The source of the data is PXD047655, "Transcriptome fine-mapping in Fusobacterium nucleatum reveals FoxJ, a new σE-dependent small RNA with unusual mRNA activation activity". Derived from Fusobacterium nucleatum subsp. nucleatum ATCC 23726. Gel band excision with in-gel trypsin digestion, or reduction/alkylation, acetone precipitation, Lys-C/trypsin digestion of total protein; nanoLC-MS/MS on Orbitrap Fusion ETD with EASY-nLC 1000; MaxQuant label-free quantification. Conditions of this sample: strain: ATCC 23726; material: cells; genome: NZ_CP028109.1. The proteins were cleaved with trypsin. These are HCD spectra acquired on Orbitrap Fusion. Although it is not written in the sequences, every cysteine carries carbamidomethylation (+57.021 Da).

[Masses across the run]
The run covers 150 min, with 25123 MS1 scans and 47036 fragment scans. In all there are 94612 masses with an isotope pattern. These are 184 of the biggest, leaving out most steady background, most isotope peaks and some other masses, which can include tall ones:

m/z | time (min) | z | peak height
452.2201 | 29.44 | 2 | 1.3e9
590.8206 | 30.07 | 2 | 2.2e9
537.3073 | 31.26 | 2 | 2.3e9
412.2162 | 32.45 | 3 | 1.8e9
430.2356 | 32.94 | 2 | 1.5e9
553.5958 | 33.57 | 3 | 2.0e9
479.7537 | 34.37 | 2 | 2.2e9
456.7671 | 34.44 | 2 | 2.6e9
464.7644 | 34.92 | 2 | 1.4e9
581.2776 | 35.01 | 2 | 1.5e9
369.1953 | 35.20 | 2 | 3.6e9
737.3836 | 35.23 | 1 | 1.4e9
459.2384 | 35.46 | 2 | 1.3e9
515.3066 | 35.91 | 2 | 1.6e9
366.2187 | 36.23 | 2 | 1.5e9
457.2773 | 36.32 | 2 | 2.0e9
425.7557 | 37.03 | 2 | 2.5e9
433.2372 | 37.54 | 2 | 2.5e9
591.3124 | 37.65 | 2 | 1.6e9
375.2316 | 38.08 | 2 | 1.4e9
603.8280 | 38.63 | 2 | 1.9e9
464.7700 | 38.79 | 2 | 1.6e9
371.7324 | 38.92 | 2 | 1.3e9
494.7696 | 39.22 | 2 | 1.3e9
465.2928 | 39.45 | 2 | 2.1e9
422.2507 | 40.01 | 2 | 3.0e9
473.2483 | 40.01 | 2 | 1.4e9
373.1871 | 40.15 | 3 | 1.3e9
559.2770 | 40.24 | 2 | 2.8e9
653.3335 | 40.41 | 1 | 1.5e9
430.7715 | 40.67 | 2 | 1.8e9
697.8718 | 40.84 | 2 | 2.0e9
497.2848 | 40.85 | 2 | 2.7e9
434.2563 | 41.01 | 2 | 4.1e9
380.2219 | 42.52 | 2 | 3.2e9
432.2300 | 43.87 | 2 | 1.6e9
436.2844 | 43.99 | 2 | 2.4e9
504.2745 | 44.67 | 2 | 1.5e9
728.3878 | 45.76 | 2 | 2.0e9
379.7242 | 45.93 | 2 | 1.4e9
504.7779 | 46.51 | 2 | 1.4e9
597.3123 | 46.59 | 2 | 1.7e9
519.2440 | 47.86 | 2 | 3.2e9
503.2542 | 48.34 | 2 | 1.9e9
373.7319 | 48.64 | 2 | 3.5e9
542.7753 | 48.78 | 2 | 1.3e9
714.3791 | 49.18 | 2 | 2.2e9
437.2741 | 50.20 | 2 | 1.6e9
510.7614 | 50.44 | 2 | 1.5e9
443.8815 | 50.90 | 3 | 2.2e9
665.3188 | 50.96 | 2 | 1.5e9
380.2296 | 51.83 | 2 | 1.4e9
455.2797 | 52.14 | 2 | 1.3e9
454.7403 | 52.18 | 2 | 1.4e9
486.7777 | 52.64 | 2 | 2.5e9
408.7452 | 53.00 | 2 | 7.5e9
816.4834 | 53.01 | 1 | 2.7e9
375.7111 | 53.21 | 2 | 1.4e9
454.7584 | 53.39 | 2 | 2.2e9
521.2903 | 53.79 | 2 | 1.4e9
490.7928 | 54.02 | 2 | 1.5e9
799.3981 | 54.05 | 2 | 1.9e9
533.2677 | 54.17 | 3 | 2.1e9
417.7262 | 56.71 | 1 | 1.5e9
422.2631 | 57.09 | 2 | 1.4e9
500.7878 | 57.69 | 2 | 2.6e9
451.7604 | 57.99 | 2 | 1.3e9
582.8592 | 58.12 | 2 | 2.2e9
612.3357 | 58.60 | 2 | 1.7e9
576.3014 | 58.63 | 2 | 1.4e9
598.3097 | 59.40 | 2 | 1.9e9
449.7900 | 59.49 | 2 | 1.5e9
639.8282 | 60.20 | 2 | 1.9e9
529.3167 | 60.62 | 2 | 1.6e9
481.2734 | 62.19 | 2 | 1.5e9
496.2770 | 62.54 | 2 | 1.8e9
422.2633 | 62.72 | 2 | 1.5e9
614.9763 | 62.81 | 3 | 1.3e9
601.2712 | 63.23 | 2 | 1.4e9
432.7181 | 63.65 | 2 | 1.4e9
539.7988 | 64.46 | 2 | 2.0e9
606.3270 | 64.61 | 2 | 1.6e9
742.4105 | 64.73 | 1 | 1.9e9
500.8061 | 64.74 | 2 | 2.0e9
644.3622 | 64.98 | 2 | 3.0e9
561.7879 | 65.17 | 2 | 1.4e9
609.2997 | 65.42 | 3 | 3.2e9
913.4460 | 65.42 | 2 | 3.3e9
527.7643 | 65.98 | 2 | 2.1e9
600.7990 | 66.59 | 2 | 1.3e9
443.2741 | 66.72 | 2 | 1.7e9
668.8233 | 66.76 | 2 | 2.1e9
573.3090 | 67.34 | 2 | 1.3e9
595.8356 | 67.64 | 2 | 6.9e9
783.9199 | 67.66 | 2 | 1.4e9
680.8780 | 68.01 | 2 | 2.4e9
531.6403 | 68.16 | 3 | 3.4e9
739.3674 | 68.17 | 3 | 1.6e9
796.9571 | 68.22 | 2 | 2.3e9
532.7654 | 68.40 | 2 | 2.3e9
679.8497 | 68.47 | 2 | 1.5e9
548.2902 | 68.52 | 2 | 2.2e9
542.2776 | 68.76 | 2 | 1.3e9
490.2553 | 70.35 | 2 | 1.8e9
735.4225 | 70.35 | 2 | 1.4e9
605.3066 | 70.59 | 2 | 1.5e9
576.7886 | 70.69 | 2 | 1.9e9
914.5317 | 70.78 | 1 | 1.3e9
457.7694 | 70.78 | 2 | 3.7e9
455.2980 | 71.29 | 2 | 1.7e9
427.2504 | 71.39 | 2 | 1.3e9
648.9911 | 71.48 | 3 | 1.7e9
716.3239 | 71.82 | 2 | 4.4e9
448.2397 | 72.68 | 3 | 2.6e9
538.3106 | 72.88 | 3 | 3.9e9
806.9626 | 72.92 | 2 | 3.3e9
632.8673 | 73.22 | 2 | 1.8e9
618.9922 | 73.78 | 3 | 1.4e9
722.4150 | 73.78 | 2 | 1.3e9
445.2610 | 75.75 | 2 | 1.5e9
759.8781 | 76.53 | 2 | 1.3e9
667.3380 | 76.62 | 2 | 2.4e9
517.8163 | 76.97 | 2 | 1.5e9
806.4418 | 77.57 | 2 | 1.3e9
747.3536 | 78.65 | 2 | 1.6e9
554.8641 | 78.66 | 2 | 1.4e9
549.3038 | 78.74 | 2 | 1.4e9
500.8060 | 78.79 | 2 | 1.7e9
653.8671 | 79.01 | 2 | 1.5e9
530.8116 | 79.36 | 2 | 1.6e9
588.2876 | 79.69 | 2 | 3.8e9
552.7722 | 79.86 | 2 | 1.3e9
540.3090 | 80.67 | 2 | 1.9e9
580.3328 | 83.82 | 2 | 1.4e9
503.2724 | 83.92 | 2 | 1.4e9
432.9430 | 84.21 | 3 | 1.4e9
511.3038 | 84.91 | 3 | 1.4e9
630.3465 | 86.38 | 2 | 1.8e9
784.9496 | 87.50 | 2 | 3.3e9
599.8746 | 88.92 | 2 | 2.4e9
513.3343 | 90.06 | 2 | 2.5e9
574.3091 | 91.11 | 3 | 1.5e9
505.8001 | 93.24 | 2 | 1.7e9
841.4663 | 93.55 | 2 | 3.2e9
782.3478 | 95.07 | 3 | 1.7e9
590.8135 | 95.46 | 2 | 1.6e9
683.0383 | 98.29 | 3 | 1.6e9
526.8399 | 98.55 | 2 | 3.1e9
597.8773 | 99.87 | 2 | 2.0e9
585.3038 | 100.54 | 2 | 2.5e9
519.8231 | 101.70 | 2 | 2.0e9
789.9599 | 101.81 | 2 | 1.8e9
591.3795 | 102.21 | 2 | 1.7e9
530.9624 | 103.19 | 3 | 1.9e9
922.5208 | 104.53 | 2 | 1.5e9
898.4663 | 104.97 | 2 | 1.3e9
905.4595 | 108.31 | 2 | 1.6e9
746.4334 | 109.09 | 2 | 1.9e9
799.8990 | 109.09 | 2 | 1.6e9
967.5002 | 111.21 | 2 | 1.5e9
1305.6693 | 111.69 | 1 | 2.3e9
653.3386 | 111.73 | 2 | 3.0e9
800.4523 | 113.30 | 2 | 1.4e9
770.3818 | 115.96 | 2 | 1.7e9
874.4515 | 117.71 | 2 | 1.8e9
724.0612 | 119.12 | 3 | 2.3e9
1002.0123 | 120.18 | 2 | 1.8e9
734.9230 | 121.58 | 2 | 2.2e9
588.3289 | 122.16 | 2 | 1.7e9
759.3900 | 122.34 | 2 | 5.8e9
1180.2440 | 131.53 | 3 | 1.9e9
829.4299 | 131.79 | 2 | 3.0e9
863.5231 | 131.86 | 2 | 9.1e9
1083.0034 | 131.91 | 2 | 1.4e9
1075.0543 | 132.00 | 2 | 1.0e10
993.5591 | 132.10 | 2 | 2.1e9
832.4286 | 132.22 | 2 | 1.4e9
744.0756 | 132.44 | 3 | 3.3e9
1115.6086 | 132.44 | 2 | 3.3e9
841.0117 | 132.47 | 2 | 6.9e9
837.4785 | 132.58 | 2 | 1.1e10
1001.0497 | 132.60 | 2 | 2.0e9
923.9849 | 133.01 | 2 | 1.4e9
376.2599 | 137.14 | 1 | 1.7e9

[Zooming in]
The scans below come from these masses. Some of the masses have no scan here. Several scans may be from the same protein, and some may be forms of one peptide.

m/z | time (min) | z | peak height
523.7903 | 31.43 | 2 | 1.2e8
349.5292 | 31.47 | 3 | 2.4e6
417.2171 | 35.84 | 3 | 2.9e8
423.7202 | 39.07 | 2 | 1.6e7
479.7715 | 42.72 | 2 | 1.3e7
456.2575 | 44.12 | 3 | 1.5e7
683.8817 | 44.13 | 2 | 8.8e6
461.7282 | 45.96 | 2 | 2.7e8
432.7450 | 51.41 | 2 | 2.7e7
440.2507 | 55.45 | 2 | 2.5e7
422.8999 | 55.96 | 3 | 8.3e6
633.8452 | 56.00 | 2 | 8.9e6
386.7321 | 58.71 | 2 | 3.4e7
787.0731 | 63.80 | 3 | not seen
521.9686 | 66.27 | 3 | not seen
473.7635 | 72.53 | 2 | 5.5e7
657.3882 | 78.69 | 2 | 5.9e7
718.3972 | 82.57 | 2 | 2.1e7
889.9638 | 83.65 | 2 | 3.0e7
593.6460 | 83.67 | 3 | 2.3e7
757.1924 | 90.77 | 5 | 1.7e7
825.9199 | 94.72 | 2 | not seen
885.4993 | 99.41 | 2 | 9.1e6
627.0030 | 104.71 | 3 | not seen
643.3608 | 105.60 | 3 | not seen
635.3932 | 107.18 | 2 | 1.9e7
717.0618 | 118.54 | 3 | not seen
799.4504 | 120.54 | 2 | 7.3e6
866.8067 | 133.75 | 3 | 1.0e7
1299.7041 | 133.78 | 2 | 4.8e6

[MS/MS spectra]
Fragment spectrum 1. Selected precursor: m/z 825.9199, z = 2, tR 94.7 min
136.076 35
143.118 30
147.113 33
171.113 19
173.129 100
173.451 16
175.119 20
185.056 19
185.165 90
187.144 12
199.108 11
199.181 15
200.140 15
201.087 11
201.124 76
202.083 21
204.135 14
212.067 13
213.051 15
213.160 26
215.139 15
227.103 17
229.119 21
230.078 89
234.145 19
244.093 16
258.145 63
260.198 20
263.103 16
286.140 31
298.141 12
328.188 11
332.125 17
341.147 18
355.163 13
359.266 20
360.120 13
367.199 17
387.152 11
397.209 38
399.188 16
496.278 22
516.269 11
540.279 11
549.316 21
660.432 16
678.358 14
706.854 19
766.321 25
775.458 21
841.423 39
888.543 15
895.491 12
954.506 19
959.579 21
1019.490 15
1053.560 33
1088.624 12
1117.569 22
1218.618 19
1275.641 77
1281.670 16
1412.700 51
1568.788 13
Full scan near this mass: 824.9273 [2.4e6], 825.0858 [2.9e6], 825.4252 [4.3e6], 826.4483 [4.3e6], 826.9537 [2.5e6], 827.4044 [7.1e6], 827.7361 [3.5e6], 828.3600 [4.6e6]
Leading candidate: DNFDAEAIDTSIVIK
How sure: strong
Fragment annotation: b2 = 230.078 | y1 = 147.113 | y9 = 959.579 | a2 = 202.083 | y7 = 775.458 | y2 = 260.198 | y3 = 359.266 | y6 = 660.432 | y8 = 888.543 | b2-NH3 = 213.051 | b2-H2O = 212.067 | b3-NH3 = 360.120 | y10 = 1088.624

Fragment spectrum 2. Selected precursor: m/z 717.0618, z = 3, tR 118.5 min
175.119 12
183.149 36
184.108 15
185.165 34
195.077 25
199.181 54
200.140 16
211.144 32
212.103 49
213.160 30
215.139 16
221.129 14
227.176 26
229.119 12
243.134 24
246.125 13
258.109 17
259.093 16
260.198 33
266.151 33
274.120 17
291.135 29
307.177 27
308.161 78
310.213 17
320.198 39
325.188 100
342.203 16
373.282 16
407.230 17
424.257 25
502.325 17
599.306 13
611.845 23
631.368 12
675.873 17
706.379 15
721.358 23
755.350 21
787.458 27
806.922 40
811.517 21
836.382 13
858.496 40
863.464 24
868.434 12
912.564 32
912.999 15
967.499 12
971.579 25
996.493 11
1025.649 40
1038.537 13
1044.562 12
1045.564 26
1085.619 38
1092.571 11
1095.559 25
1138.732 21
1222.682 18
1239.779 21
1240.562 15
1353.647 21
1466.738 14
Leading candidate: NPLVIFDGAHNLAGVEELIK
How sure: very strong
Fragment annotation: b3 = 325.188 | b3-NH3 = 308.161 | internal-LI-CO = 199.181 | b2 = 212.103 | y8 = 858.496 | y15++ = 806.922 | y10 = 1085.619 | internal-PL-CO = 183.149 | internal-LV-CO = 185.165 | y2 = 260.198 | internal-PL = 211.144 | internal-LV = 213.160 | b3-H2O = 307.177 | y7 = 787.458 | internal-LI = 227.176 | b4 = 424.257 | y9 = 971.579 | b2-NH3 = 195.077 | y16++ = 863.464 | internal-EL = 243.134 | y11++ = 611.845 | y11 = 1222.682 | y13++ = 675.873 | internal-PLV = 310.213 | b4-NH3 = 407.230 | y4 = 502.325 | internal-EE = 259.093 | internal-EL-CO = 215.139 | y3 = 373.282 | y17++ = 912.999 | a2 = 184.108 | internal-VE = 229.119 | y5 = 631.368

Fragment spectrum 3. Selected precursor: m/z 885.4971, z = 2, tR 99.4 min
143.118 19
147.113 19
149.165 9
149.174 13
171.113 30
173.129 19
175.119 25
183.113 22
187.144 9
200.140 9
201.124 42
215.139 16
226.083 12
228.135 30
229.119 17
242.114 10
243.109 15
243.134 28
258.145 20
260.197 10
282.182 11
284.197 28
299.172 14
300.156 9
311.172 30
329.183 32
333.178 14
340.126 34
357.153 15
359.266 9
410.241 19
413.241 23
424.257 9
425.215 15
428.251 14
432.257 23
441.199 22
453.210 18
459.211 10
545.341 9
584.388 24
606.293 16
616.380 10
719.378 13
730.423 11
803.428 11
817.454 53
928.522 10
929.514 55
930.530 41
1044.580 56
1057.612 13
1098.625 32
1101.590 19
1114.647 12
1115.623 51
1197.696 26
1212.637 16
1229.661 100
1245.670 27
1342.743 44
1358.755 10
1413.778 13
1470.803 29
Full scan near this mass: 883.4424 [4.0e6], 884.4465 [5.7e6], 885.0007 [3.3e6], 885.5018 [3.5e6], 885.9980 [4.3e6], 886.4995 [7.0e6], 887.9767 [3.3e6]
Leading candidate: VTVGAINANLSNAISGIR
How sure: very strong
Fragment annotation: y12 = 1229.661 | y10 = 1044.580 | y8 = 817.454 | y11 = 1115.623 | y13 = 1342.743 | b2 = 201.124 | y9 = 930.530 | internal-TVGA = 329.183 | internal-GI = 171.113 | internal-IN = 228.135 | y15 = 1470.803 | y1 = 175.119 | y4 = 432.257 | b2-H2O = 183.113 | internal-TVG = 258.145 | internal-GI-CO = 143.118 | a2 = 173.129 | b5-H2O = 410.241 | y12-NH3 = 1212.637 | internal-AIN = 299.172 | b5 = 428.251 | y14 = 1413.778 | y7 = 730.423 | b3-H2O = 282.182 | y6 = 616.380 | y5 = 545.341 | internal-IN-CO = 200.140

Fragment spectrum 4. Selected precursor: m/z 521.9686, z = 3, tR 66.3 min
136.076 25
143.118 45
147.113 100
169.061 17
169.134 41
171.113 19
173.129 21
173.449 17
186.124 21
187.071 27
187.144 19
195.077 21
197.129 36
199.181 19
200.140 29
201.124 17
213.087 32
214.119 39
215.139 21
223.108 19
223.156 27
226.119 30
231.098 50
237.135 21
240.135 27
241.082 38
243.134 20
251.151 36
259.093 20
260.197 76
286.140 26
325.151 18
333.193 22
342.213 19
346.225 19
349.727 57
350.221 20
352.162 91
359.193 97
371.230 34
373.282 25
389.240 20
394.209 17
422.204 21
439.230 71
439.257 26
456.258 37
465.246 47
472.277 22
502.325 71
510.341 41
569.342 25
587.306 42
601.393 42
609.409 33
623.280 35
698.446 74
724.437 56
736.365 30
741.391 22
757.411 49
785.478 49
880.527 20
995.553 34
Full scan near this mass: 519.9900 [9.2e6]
Leading candidate: KNVNIDGVDVHILK
How sure: very strong
Fragment annotation: y1 = 147.113 | internal-DVH = 352.162 | y2 = 260.197 | b4-NH3 = 439.230 | y6 = 724.437 | internal-DVHI = 465.246 | b11-H2O++ = 587.306 | y4 = 510.341 | b4 = 456.258 | y9 = 995.553 | y5 = 609.409 | b2-NH3 = 226.119 | y3 = 373.282 | b5 = 569.342 | b7 = 741.391 | internal-VHI = 350.221 | y8 = 880.527 | y3++ = 187.144 | b3 = 342.213
Probably mixed in: EGVGIDLPDK (2+, m/z 521.77): b2 = 187.071 | b3 = 286.140 | y3 = 359.193 | y4 = 472.277 | y7 = 757.411

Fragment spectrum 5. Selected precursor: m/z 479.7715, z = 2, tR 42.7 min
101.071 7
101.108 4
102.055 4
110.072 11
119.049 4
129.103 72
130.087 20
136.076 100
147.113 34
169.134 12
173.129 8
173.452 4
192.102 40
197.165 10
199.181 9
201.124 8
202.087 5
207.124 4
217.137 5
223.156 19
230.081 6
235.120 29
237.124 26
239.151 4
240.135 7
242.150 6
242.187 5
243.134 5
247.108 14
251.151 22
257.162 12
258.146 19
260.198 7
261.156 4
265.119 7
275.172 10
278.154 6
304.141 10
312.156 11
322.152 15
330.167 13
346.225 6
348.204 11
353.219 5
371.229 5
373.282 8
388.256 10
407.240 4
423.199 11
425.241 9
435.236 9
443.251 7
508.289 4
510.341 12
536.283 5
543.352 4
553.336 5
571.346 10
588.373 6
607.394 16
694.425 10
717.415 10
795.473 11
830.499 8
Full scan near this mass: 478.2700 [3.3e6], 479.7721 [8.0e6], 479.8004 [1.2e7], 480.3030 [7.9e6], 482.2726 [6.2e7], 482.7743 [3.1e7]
Leading candidate: YTSPHILK
How sure: very strong
Fragment annotation: Imm-Y = 136.076 | y1-H2O = 129.103 | y1 = 147.113 | a2 = 237.124 | y1-NH3 = 130.087 | y5 = 607.394 | internal-SPH = 322.152 | b2-H2O = 247.108 | y4 = 510.341 | Imm-H = 110.072 | internal-TSPH = 423.199 | y7 = 795.473 | internal-PHI = 348.204 | internal-SPH-H2O = 304.141 | y6 = 694.425 | internal-SPHI = 435.236 | y3 = 373.282 | y2 = 260.198 | b2 = 265.119 | y2-H2O = 242.187 | Imm-K = 101.108

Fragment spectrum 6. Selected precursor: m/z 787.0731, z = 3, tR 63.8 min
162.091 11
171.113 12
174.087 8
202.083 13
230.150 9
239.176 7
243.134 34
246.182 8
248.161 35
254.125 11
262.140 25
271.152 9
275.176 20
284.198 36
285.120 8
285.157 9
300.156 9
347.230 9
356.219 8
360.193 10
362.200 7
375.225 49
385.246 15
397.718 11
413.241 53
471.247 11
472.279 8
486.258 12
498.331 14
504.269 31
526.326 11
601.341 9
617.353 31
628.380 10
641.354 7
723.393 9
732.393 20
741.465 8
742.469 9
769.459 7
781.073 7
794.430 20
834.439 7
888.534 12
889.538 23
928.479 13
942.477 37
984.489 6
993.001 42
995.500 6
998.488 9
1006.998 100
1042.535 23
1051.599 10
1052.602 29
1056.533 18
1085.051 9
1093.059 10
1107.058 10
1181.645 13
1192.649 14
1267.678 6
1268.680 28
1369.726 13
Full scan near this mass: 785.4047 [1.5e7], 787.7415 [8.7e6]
Leading candidate: NRVPAGQALAVDRDGFSEEVTK
How sure: very strong
Fragment annotation: b19++ = 1006.998 | b18++ = 942.477 | internal-LAV = 284.198 | y2 = 248.161 | b14++ = 732.393 | b8 = 794.430 | b20++ = 1056.533 | b12 = 1192.649 | b2-NH3 = 254.125 | b8++ = 397.718 | b21++ = 1107.058 | b2 = 271.152 | y2-H2O = 230.150 | y3 = 347.230 | b19-NH3++ = 998.488 | b7 = 723.393 | prec-H2O+++ = 781.073 | b7++ = 362.200 | b16++ = 834.439 | y19++ = 995.500

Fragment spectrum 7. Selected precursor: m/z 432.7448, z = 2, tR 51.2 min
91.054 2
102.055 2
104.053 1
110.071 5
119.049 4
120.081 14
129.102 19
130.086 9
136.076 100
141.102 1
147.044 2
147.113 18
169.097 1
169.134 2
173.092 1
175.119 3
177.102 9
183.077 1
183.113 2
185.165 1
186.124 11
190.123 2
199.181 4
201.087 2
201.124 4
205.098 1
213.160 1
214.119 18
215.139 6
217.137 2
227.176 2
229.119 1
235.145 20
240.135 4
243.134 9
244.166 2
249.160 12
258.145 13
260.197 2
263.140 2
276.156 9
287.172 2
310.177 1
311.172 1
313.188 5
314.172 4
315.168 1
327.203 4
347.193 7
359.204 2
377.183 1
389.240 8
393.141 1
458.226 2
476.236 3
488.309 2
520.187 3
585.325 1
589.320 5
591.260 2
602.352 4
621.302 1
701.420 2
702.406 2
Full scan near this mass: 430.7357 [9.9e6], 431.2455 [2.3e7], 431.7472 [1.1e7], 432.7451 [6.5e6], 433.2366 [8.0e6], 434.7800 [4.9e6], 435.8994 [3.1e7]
Leading candidate: YVNVLEK
How sure: very strong
Fragment annotation: Imm-Y = 136.076 | a2 = 235.145 | y1-H2O = 129.102 | internal-VN = 214.119 | y1 = 147.113 | y2-H2O = 258.145 | internal-VN-CO = 186.124 | y2 = 276.156 | y1-NH3 = 130.086 | internal-LE = 243.134 | y3 = 389.240 | internal-LE-CO = 215.139 | internal-VNV = 313.188 | internal-NVL = 327.203 | y5 = 602.352 | Imm-E = 102.055 | b2 = 263.140 | y6 = 701.420 | y4 = 488.309 | b3 = 377.183 | internal-VL-CO = 185.165 | internal-VL = 213.160 | y5-NH3 = 585.325

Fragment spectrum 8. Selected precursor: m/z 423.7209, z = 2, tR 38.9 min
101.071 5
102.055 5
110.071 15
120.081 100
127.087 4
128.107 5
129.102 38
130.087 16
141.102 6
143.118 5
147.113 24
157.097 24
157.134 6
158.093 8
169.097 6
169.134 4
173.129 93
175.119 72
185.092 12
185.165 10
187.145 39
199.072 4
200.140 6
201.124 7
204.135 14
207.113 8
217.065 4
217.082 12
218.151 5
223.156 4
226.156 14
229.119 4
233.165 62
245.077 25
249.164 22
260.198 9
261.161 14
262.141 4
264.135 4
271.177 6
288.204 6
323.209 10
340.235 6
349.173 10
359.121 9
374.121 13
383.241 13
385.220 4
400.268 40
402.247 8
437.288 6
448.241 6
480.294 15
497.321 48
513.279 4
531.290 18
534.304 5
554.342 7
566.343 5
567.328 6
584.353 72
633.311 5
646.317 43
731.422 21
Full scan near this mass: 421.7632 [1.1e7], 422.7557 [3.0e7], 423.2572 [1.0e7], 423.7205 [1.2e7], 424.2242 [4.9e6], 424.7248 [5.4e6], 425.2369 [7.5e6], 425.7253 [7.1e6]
Leading candidate: SLDENIR
How sure: strong
Fragment annotation: a2 = 173.129 | y1 = 175.119 | y5 = 646.317 | y4 = 531.290 | internal-DEN = 359.121 | y1-NH3 = 158.093 | y3 = 402.247 | b2 = 201.124 | y2 = 288.204 | y2-NH3 = 271.177 | Imm-E = 102.055 | y3-NH3 = 385.220 | y4-H2O = 513.279

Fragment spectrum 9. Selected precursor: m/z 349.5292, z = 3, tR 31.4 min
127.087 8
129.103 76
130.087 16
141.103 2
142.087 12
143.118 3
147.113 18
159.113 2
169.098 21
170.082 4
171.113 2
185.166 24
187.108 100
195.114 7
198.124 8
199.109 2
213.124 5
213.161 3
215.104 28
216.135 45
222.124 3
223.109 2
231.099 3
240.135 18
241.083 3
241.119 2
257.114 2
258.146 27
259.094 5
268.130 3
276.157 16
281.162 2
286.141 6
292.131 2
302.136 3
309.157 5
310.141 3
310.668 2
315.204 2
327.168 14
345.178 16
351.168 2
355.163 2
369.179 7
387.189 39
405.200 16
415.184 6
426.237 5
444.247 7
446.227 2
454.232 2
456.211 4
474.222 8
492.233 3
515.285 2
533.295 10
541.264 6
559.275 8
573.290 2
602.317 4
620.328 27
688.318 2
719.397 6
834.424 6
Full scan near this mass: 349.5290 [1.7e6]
Leading candidate: IVDVSKEEK
How sure: very strong
Fragment annotation: y1-H2O = 129.103 | y3-H2O = 387.189 | y5 = 620.328 | y2-H2O = 258.146 | a2 = 185.166 | y1 = 147.113 | y1-NH3 = 130.087 | y3 = 405.200 | internal-SKE = 345.178 | y2 = 276.157 | internal-SKE-H2O = 327.168 | y4 = 533.295 | internal-SKEE = 474.222 | internal-VSKE = 444.247 | y7 = 834.424 | y6 = 719.397 | y5-H2O = 602.317 | internal-DVS = 302.136 | b2 = 213.161 | y5++ = 310.668 | y4-H2O = 515.285 | internal-VSK = 315.204

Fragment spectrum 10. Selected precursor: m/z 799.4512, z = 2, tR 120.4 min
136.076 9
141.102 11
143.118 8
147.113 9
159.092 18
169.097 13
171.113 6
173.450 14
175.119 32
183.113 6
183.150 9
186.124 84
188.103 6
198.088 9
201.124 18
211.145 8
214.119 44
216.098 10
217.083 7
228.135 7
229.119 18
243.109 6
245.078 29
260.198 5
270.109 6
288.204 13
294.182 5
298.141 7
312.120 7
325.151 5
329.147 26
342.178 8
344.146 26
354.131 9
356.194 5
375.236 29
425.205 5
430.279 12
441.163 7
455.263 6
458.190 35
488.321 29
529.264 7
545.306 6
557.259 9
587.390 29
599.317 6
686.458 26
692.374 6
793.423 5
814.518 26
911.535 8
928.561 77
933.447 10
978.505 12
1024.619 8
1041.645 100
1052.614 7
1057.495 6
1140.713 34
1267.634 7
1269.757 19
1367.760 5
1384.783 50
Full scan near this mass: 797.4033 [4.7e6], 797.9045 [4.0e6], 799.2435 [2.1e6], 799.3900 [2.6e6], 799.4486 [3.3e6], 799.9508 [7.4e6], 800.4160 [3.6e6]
Leading candidate: NVDEVLNQVVLSIR
How sure: very strong
Fragment annotation: y9 = 1041.645 | a2 = 186.124 | y8 = 928.561 | y12 = 1384.783 | b2 = 214.119 | b4 = 458.190 | y10 = 1140.713 | y1 = 175.119 | y4 = 488.321 | y3 = 375.236 | internal-DE = 245.078 | y5 = 587.390 | internal-VDE = 344.146 | b3 = 329.147 | y7 = 814.518 | y6 = 686.458 | y11 = 1269.757 | internal-LS = 201.124 | y2 = 288.204 | b5 = 557.259 | y9-NH3 = 1024.619 | y8-NH3 = 911.535 | internal-NQV = 342.178 | b3-NH3 = 312.120 | internal-LN = 228.135 | b4-NH3 = 441.163 | a5 = 529.264 | internal-DE-CO = 217.083 | internal-LS-H2O = 183.113 | internal-NQ = 243.109 | internal-VLNQ = 455.263 | y12-NH3 = 1367.760 | internal-LNQ = 356.194
Probably mixed in: LDSVGYHSLEMWGGATFDAALR (3+, m/z 799.39): b2 = 229.119 | y4 = 430.279 | y5 = 545.306 | y6 = 692.374 | y7 = 793.423 | y10 = 978.505

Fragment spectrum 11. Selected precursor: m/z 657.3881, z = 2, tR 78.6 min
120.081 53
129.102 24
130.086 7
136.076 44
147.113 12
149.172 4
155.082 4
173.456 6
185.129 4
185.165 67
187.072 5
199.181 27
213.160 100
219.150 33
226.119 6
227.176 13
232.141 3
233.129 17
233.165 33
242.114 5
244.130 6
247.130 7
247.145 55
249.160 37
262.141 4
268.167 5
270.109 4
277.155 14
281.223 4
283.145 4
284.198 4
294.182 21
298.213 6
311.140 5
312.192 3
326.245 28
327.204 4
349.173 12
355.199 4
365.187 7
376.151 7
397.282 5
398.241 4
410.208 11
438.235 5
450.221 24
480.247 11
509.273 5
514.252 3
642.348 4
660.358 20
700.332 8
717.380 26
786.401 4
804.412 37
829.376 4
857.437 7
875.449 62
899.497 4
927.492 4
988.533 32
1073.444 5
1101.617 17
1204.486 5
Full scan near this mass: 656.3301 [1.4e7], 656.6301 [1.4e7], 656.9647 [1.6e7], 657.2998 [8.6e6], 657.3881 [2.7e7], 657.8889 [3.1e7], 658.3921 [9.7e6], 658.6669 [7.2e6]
Leading candidate: IVIIASGPLTSDK
How sure: very strong
Fragment annotation: b2 = 213.160 | a2 = 185.165 | y9 = 875.449 | y8 = 804.412 | y10 = 988.533 | b3 = 326.245 | internal-II-CO = 199.181 | y7 = 717.380 | y4 = 450.221 | y1-H2O = 129.102 | y6 = 660.358 | y11 = 1101.617 | internal-II = 227.176 | y3 = 349.173 | y1 = 147.113 | y1-NH3 = 130.086 | y9-H2O = 857.437 | internal-IIA = 298.213 | y2-H2O = 244.130 | internal-GPL = 268.167 | internal-SGP = 242.114 | internal-VIIA = 397.282 | y8-H2O = 786.401 | internal-SGPL = 355.199 | y2 = 262.141 | internal-IA = 185.129 | y6-H2O = 642.348 | internal-GP = 155.082 | internal-PLT = 312.192 | internal-PLTSD = 514.252
Probably mixed in: FIPYDKMDEEGYGEFK (3+, m/z 656.63): y2 = 294.182 | y4 = 480.247 | y6 = 700.332 | y7 = 829.376 | y9 = 1073.444 | y10 = 1204.486

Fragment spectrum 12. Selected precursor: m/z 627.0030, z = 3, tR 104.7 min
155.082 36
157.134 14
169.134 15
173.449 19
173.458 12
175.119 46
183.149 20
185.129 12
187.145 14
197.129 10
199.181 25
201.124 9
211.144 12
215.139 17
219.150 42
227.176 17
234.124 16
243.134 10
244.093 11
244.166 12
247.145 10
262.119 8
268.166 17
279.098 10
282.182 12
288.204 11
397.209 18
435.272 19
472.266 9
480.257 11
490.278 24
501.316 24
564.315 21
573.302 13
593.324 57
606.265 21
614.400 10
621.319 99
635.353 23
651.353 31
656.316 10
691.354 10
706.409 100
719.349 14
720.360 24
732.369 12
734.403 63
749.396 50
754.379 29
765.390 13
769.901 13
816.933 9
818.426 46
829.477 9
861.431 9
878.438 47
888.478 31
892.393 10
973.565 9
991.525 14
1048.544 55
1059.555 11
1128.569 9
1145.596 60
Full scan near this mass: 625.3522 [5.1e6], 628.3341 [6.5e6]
Leading candidate: RVFSMIPGLENAEFIR
How sure: very strong
Fragment annotation: a6 = 706.409 | b5 = 621.319 | b6 = 734.403 | y10 = 1145.596 | a5 = 593.324 | y9 = 1048.544 | y6 = 749.396 | y7 = 878.438 | y1 = 175.119 | internal-VF-CO = 219.150 | internal-PG = 155.082 | b8 = 888.478 | b4 = 490.278 | y5 = 635.353 | y4 = 564.315 | internal-IP-CO = 183.149 | y3 = 435.272 | internal-PGLE = 397.209 | internal-IPG = 268.166 | internal-LE-CO = 215.139 | y8 = 991.525 | y10++ = 573.302 | y6-NH3 = 732.369 | internal-IP = 211.144 | internal-EN = 244.093 | y2 = 288.204 | internal-VF = 247.145 | internal-LE = 243.134 | b4-H2O = 472.266 | y10-NH3 = 1128.569

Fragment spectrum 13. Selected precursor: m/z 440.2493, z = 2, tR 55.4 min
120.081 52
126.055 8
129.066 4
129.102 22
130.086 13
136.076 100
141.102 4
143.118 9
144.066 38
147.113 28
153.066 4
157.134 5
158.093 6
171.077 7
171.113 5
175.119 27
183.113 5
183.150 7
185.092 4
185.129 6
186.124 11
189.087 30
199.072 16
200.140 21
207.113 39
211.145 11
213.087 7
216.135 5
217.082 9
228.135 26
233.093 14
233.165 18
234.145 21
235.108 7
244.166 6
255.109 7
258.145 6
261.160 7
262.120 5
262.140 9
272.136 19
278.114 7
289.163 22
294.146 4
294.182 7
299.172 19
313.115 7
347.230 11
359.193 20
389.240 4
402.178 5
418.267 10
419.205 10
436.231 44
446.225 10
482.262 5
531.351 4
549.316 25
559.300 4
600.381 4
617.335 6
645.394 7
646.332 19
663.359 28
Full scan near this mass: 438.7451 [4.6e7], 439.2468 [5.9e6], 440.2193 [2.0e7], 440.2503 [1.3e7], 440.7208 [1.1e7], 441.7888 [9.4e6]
Leading candidate: AYNLALSK
How sure: moderate
Could also be: AYNIALSK - very weak
Fragment annotation for the first candidate: Imm-Y = 136.076 | a2 = 207.113 | y1 = 147.113 | y1-H2O = 129.102 | y2 = 234.145 | internal-NLA = 299.172 | y1-NH3 = 130.086 | y3 = 347.230 | y4 = 418.267 | y6 = 645.394 | b2 = 235.108 | y2-H2O = 216.135 | y5 = 531.351

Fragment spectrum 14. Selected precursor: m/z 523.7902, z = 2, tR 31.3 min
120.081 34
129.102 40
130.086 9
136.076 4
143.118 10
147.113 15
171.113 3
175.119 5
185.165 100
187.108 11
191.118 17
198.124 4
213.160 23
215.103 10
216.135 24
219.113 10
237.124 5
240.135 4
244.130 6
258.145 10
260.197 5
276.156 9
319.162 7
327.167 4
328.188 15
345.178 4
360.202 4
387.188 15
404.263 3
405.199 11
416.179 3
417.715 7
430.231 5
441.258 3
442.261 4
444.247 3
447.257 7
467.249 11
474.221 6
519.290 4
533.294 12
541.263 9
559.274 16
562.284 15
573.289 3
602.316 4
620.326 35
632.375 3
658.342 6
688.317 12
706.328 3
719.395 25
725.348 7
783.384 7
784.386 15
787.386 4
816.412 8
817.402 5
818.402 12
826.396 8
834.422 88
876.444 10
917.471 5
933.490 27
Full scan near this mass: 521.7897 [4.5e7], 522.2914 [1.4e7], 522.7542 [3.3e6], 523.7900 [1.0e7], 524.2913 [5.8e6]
Same neutral mass as scan 9, at another charge and at about the same time. The peaks in common include that scan's b2, y1, y2, y3, y4, y5, y6 and y7.
Leading candidate: IVDVSKEEK
How sure: very strong
Fragment annotation: a2 = 185.165 | y7 = 834.422 | y1-H2O = 129.102 | y5 = 620.326 | y8 = 933.490 | y6 = 719.395 | internal-SK = 216.135 | b2 = 213.160 | b3 = 328.188 | y3-H2O = 387.188 | y1 = 147.113 | y4 = 533.294 | y3 = 405.199 | internal-VS = 187.108 | y8++ = 467.249 | y2-H2O = 258.145 | internal-VD = 215.103 | y1-NH3 = 130.086 | y2 = 276.156 | y7-H2O = 816.412 | y7++ = 417.715 | internal-SKEE = 474.221 | internal-DVSK = 430.231 | y7-NH3 = 817.402 | internal-SK-H2O = 198.124 | y6++ = 360.202 | internal-SKE = 345.178 | y5-H2O = 602.316 | internal-SKE-H2O = 327.167 | internal-VSKE = 444.247

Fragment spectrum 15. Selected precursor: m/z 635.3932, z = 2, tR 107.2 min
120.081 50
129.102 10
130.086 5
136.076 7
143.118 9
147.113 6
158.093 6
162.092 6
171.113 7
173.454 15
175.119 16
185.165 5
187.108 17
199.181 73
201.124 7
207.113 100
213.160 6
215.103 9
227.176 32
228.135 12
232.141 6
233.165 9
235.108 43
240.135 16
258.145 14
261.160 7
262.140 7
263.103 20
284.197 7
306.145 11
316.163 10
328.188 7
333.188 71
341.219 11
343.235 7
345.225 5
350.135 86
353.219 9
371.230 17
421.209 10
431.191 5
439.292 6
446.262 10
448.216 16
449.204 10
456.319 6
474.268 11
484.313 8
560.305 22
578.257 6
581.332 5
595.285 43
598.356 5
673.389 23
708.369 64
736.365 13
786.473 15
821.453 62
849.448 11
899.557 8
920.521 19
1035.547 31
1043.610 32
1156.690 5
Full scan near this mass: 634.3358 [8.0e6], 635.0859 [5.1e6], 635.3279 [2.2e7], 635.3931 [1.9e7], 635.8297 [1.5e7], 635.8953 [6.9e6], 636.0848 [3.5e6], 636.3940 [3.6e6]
Leading candidate: ILGSLLINIADK
How sure: very strong
Fragment annotation: a2 = 199.181 | b2 = 227.176 | y10 = 1043.610 | y6 = 673.389 | y5 = 560.305 | b4 = 371.230 | internal-LGS-H2O = 240.135 | y7 = 786.473 | internal-LGS = 258.145 | internal-LIN = 341.219 | y1-H2O = 129.102 | y4 = 446.262 | b4-H2O = 353.219 | y8 = 899.557 | b5 = 484.313 | y2 = 262.140 | a4 = 343.235 | b3 = 284.197 | a5 = 456.319 | y1 = 147.113 | y1-NH3 = 130.086 | y11 = 1156.690
Probably mixed in: SFDVLLFDTGR (2+, m/z 635.33): y1 = 175.119 | y2 = 232.141 | b2 = 235.108 | y3 = 333.188 | b3 = 350.135 | y4 = 448.216 | b4 = 449.204 | y5 = 595.285 | y6 = 708.369 | y7 = 821.453 | y8 = 920.521 | y9 = 1035.547

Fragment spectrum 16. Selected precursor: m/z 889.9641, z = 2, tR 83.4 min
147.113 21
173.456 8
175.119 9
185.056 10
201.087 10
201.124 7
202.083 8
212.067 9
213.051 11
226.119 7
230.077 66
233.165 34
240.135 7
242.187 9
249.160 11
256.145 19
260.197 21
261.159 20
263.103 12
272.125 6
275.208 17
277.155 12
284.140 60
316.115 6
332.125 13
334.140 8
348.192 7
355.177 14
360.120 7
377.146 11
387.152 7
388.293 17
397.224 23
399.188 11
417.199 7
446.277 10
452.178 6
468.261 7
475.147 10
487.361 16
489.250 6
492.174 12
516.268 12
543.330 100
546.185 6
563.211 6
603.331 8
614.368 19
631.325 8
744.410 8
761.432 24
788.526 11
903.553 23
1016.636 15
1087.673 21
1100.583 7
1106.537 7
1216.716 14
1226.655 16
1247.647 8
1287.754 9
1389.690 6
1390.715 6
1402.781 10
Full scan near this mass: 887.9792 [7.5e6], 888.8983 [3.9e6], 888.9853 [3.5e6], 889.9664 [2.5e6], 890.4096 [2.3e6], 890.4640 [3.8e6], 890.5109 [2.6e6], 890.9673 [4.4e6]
Relative to scan 1, the neutral mass is about 128.09 Da heavier. Shared peaks include that scan's b2 and y1. Shifted by that mass: scan 1's y2 to 388.293 (y3 here), y3 to 487.361 (y4 here), y6 to 788.526 (y7 here), y7 to 903.553 (y8 here), y8 to 1016.636 (y9 here).
Leading candidate: DNFDAEAIDTSIVIKK
How sure: very strong
Fragment annotation: b2 = 230.077 | y8 = 903.553 | y1 = 147.113 | y10 = 1087.673 | y3 = 388.293 | y2 = 275.208 | y4 = 487.361 | y9 = 1016.636 | y11 = 1216.716 | b4 = 492.174 | y7 = 788.526 | b2-NH3 = 213.051 | b3 = 377.146 | b4-NH3 = 475.147 | y13 = 1402.781 | b2-H2O = 212.067 | y12 = 1287.754 | a2 = 202.083 | internal-FDA = 334.140 | internal-IDTS = 417.199 | b3-NH3 = 360.120 | internal-DAEA = 387.152 | internal-DAE = 316.115 | b5 = 563.211 | b5-NH3 = 546.185 | internal-AEA = 272.125

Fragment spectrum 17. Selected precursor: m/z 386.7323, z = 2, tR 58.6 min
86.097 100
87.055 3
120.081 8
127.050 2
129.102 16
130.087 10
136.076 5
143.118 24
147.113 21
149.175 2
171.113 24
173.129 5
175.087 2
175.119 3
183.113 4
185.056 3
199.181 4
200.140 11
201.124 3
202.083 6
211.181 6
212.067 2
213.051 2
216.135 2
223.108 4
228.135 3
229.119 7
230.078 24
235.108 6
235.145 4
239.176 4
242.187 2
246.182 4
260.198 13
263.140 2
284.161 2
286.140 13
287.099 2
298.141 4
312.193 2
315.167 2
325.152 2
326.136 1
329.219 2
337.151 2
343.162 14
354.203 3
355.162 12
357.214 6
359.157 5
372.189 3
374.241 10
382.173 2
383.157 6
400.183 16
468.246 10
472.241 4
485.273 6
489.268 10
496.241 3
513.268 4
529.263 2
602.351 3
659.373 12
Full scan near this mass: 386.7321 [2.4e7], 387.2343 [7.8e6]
Leading candidate: LGLDNIK
How sure: very strong
Fragment annotation: Imm-L/I = 86.097 | b2 = 171.113 | a2 = 143.118 | internal-DN = 230.078 | y1 = 147.113 | internal-GLDN = 400.183 | y1-H2O = 129.102 | internal-LDN = 343.162 | y2 = 260.198 | internal-GLD = 286.140 | y6 = 659.373 | internal-NI-CO = 200.140 | y3 = 374.241 | y4 = 489.268 | y1-NH3 = 130.087 | internal-LD = 229.119 | y3-NH3 = 357.214 | internal-DN-CO = 202.083 | a5 = 485.273 | y4-NH3 = 472.241 | b5 = 513.268 | y5 = 602.351 | b5-NH3 = 496.241 | Imm-N = 87.055 | internal-NI = 228.135 | internal-LD-CO = 201.124 | y2-H2O = 242.187

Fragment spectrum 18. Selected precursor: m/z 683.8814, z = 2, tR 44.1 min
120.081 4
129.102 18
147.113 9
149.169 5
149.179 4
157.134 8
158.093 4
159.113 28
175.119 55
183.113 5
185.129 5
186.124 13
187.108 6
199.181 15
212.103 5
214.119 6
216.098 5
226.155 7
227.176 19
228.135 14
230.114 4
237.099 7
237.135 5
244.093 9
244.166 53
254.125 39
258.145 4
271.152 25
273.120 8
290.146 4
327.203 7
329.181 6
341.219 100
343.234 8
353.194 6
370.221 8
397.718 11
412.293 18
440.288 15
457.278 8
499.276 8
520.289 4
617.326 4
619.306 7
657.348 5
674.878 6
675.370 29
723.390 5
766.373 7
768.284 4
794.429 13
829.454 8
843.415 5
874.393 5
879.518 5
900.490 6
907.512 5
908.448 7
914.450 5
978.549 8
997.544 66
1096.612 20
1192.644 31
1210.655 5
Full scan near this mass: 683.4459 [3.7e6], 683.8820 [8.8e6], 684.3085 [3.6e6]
Against scan 6, this peptide measures about 992.45 Da lighter. The peaks in common include that scan's b2, b7, b8, b8++ and b12. Shifted by that mass, divided by the ion's charge: that scan's y19++ to 499.276 (y10++ here).
Leading candidate: NRVPAGQALAVDR
How sure: very strong
Fragment annotation: y10 = 997.544 | y1 = 175.119 | b2-NH3 = 254.125 | b12 = 1192.644 | prec-NH3++ = 675.370 | b2 = 271.152 | y11 = 1096.612 | b8 = 794.429 | b8++ = 397.718 | b3 = 370.221 | b10 = 978.549 | y10++ = 499.276 | y8 = 829.454 | internal-AL-CO = 157.134 | y2-NH3 = 273.120 | y9 = 900.490 | prec-H2O++ = 674.878 | b3-NH3 = 353.194 | b9 = 907.512 | internal-AL = 185.129 | a9 = 879.518 | b7 = 723.390 | y2 = 290.146 | y1-NH3 = 158.093

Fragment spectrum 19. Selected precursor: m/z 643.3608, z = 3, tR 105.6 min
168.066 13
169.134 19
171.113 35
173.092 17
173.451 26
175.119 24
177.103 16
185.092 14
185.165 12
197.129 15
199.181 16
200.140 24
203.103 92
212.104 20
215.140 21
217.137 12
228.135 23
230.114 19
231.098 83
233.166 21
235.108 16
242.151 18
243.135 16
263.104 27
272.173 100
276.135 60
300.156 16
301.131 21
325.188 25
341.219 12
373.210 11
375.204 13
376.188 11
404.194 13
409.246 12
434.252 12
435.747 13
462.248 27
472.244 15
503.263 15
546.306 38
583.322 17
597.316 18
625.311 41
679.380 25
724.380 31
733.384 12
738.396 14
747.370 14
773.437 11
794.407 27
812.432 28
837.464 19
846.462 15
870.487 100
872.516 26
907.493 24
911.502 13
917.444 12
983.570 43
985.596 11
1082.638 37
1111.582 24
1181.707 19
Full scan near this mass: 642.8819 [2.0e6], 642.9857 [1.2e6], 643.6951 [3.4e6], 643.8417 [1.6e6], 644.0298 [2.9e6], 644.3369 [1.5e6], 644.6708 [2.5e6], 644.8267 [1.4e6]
Leading candidate: TEIGAFQVVLPNIHYVK
How sure: very strong
Fragment annotation: y7 = 870.487 | a2 = 203.103 | b2 = 231.098 | internal-GAF = 276.135 | y8 = 983.570 | internal-PNIHY = 625.311 | y4 = 546.306 | y9 = 1082.638 | internal-PNIHYV = 724.380 | internal-PNIH = 462.248 | internal-LPN = 325.188 | y10 = 1181.707 | internal-IGA = 242.151 | internal-EIG = 300.156 | b5 = 472.244 | b7 = 747.370 | y7++ = 435.747 | internal-FQV = 375.204 | internal-GAFQ = 404.194 | y3 = 409.246 | y6 = 773.437
Probably mixed in: TAGFLDVYIER (2+, m/z 642.33): b2 = 173.092 | y1 = 175.119 | b3 = 230.114 | y5 = 679.380 | y6 = 794.407 | y7 = 907.493 | y9 = 1111.582

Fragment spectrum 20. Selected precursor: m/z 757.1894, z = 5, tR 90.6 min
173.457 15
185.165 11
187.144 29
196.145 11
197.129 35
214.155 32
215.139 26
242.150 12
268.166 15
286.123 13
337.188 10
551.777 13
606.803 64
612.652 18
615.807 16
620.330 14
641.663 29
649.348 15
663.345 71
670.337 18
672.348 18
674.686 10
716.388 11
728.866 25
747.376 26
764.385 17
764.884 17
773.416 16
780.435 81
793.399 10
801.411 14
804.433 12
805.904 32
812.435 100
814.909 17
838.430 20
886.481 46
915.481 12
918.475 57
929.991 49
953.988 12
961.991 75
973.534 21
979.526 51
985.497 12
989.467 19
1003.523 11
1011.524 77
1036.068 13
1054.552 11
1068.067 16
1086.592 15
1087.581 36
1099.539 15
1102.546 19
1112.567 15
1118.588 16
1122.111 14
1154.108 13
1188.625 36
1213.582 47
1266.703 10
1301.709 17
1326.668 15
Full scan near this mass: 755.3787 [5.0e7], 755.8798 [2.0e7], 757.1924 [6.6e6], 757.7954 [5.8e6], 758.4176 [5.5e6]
Leading candidate: not identified

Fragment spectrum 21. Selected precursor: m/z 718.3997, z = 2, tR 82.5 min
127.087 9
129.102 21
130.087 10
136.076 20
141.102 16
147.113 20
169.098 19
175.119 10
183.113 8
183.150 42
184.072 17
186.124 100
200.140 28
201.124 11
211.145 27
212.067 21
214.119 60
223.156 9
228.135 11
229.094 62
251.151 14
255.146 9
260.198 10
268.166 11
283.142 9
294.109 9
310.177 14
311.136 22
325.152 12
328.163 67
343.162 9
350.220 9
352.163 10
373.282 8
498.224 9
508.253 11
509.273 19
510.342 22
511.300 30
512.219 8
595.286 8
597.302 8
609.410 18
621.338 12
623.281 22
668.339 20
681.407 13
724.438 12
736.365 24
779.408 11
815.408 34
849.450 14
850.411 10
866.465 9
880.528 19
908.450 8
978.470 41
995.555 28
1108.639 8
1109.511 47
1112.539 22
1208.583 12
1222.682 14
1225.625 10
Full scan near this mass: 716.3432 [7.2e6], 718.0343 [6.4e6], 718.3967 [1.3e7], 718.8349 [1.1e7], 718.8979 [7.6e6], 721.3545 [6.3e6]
Relative to scan 4, this peptide measures about 128.10 Da lighter. Recurring here: scan 4's y1, y2, y3, y4, y5, y6, y8 and y9. Moved by the same mass: that scan's b3 to 214.119 (b2 here), b4 to 328.163 (b3 here).
Leading candidate: NVNIDGVDVHILK
How sure: very strong
Fragment annotation: a2 = 186.124 | b3 = 328.163 | b2 = 214.119 | y9 = 995.555 | y4 = 510.342 | b3-NH3 = 311.136 | y1-H2O = 129.102 | y1 = 147.113 | y8 = 880.528 | y5 = 609.410 | y11 = 1222.682 | y6 = 724.438 | internal-DVH = 352.163 | y1-NH3 = 130.087 | y2 = 260.198 | internal-VHI = 350.220 | internal-NID = 343.162 | b9-H2O = 908.450 | b6-H2O = 595.286 | y3 = 373.282 | y10 = 1108.639
Probably mixed in: NNVMYFATYTGR (2+, m/z 718.84): y1 = 175.119 | b2 = 229.094 | y5 = 597.302 | y6 = 668.339 | y7 = 815.408 | y8 = 978.470 | y9 = 1109.511 | y10 = 1208.583

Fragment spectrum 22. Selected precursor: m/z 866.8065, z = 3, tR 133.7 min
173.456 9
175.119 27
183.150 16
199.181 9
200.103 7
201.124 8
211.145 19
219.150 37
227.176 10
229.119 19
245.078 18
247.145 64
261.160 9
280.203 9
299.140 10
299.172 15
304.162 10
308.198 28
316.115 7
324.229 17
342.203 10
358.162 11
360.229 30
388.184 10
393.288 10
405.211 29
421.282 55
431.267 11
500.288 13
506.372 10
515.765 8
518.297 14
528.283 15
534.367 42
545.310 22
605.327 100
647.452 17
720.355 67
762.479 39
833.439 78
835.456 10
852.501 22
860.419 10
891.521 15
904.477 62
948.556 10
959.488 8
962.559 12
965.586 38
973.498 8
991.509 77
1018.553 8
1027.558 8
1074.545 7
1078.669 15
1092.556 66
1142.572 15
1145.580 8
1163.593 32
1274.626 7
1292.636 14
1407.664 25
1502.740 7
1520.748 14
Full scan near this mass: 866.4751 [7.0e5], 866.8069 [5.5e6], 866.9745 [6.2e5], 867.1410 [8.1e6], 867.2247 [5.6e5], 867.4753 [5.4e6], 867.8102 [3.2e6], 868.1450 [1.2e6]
Leading candidate: VFLANPPILILDEATSALDSITER
How sure: very strong
Fragment annotation: y5 = 605.327 | y7 = 833.439 | y9 = 991.509 | y6 = 720.355 | y10 = 1092.556 | b2 = 247.145 | y8 = 904.477 | internal-PPIL = 421.282 | internal-PPILI = 534.367 | b9 = 965.586 | a2 = 219.150 | y11 = 1163.593 | b3 = 360.229 | y3 = 405.211 | internal-PPI = 308.198 | y1 = 175.119 | y13 = 1407.664 | b8 = 852.501 | b5 = 545.310 | internal-LD = 229.119 | internal-PI = 211.145 | internal-DE = 245.078 | internal-PPILIL = 647.452 | internal-PIL = 324.229 | internal-PI-CO = 183.150 | b5-NH3 = 528.283 | internal-LAN = 299.172 | b10 = 1078.669 | y14 = 1520.748 | y4 = 518.297 | y12 = 1292.636 | y4-H2O = 500.288 | internal-LDE = 358.162 | b4 = 431.267 | b9-NH3 = 948.556 | internal-ILD = 342.203 | y3-NH3 = 388.184 | internal-IL = 227.176 | y2 = 304.162 | internal-IL-CO = 199.181 | internal-FL = 261.160 | y19-H2O++ = 1018.553 | internal-SI = 201.124 | y19++ = 1027.558 | y11-H2O = 1145.580 | y9-H2O = 973.498 | internal-DEA = 316.115 | y14-H2O = 1502.740 | y10-H2O = 1074.545 | y12-H2O = 1274.626

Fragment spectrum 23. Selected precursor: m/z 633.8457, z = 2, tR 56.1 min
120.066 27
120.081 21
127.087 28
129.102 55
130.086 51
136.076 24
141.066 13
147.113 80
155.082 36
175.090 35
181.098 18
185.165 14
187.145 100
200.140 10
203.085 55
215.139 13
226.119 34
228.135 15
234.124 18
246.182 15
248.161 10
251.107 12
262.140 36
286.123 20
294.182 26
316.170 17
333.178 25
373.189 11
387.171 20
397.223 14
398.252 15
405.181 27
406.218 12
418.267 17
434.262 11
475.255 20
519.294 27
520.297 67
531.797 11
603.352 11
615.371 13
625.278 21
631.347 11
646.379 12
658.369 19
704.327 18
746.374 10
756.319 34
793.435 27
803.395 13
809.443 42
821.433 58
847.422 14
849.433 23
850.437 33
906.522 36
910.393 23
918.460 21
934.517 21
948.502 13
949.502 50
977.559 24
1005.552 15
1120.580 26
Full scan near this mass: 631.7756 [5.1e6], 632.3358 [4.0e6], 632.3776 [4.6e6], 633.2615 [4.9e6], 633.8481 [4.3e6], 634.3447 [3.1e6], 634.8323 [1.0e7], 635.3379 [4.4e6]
Leading candidate: GALRPYYIADK
How sure: strong
Fragment annotation: y1 = 147.113 | b7 = 821.433 | y1-H2O = 129.102 | y1-NH3 = 130.086 | y2 = 262.140 | a8 = 906.522 | a7 = 793.435 | b10 = 1120.580 | y3 = 333.178 | Imm-Y = 136.076 | a9 = 977.559 | b8 = 934.517 | b6 = 658.369 | b4 = 398.252 | b9 = 1005.552
Probably mixed in: AMIVGGTEASVTK (2+, m/z 632.33): b2 = 203.085 | y2 = 248.161 | b3 = 316.170 | y4 = 434.262 | y9 = 849.433 | y10 = 948.502

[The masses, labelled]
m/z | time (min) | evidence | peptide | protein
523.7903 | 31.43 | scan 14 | IVDVSKEEK | Uncharacterized protein (D5REM6)
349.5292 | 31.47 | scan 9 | IVDVSKEEK | Uncharacterized protein (D5REM6)
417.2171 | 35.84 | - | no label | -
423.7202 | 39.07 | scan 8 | SLDENIR | trmFO
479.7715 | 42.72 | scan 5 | YTSPHILK | folC
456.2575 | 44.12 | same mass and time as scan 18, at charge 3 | NRVPAGQALAVDR | trmFO
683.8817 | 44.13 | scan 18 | NRVPAGQALAVDR | trmFO
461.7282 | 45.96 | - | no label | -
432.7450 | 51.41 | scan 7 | YVNVLEK | folC
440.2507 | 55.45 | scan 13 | AYNLALSK (I or L uncertain) | folC
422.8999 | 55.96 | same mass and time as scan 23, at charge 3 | GALRPYYIADK | Divergent AAA domain protein (D5RCQ4)
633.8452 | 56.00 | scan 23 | GALRPYYIADK | Divergent AAA domain protein (D5RCQ4)
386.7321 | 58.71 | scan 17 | LGLDNIK | folC
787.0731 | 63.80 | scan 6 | NRVPAGQALAVDRDGFSEEVTK | trmFO
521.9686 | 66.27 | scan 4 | KNVNIDGVDVHILK | Glycosyltransferase WbuB (A0A323TVI8)
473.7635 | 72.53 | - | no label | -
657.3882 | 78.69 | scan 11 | IVIIASGPLTSDK | trmFO
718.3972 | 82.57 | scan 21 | NVNIDGVDVHILK | Glycosyltransferase WbuB (A0A323TVI8)
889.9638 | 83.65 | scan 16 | DNFDAEAIDTSIVIKK | Uncharacterized protein (D5REM6)
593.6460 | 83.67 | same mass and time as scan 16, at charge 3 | DNFDAEAIDTSIVIKK | Uncharacterized protein (D5REM6)
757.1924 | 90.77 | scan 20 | no label | -
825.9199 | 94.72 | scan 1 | DNFDAEAIDTSIVIK | Uncharacterized protein (D5REM6)
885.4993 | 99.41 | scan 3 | VTVGAINANLSNAISGIR | ABC transporter, ATP-binding protein (D5RCM0)
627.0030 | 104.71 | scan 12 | RVFSMIPGLENAEFIR | trmFO
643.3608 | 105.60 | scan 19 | TEIGAFQVVLPNIHYVK | Divergent AAA domain protein (D5RCQ4)
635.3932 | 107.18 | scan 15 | ILGSLLINIADK | a variant or close relative of trmFO
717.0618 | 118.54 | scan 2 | NPLVIFDGAHNLAGVEELIK | folC
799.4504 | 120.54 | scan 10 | NVDEVLNQVVLSIR | Divergent AAA domain protein (D5RCQ4)
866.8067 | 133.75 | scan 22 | VFLANPPILILDEATSALDSITER | ABC transporter, ATP-binding protein (D5RCM0)
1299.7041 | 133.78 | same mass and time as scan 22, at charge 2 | VFLANPPILILDEATSALDSITER | ABC transporter, ATP-binding protein (D5RCM0)

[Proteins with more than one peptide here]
- Scans 1, 9, 14 and 16: 3 peptides of Uncharacterized protein (HMPREF0397_1661, D5REM6). These scans cover residues 57-81 of its 120 residues.
- Scans 2, 5, 7, 13 and 17: 5 peptides of Dihydrofolate synthase/folylpolyglutamate synthase (folC, D5RA58). These scans cover residues 24-30, 75-82, 214-220, 293-312 and 385-392 of its 415 residues.
- Scans 3 and 22: 2 peptides of ABC transporter, ATP-binding protein (HMPREF0397_0955, D5RCM0). These scans cover residues 187-204 and 480-503 of its 564 residues.
- Scans 4 and 21: 2 peptides of Glycosyltransferase WbuB (DNF10_05685, A0A323TVI8). These scans cover residues 60-73 of its 400 residues.
- Scans 6, 8, 11, 12, 15 and 18: 6 peptides of Methylenetetrahydrofolate--tRNA-(uracil-5-)-methyltransferase TrmFO (trmFO, Q8REM9) or of its close relatives.
- Scans 10, 19 and 23: 3 peptides of Divergent AAA domain protein (HMPREF0397_0989, D5RCQ4). These scans cover residues 49-62, 93-103 and 348-364 of its 436 residues.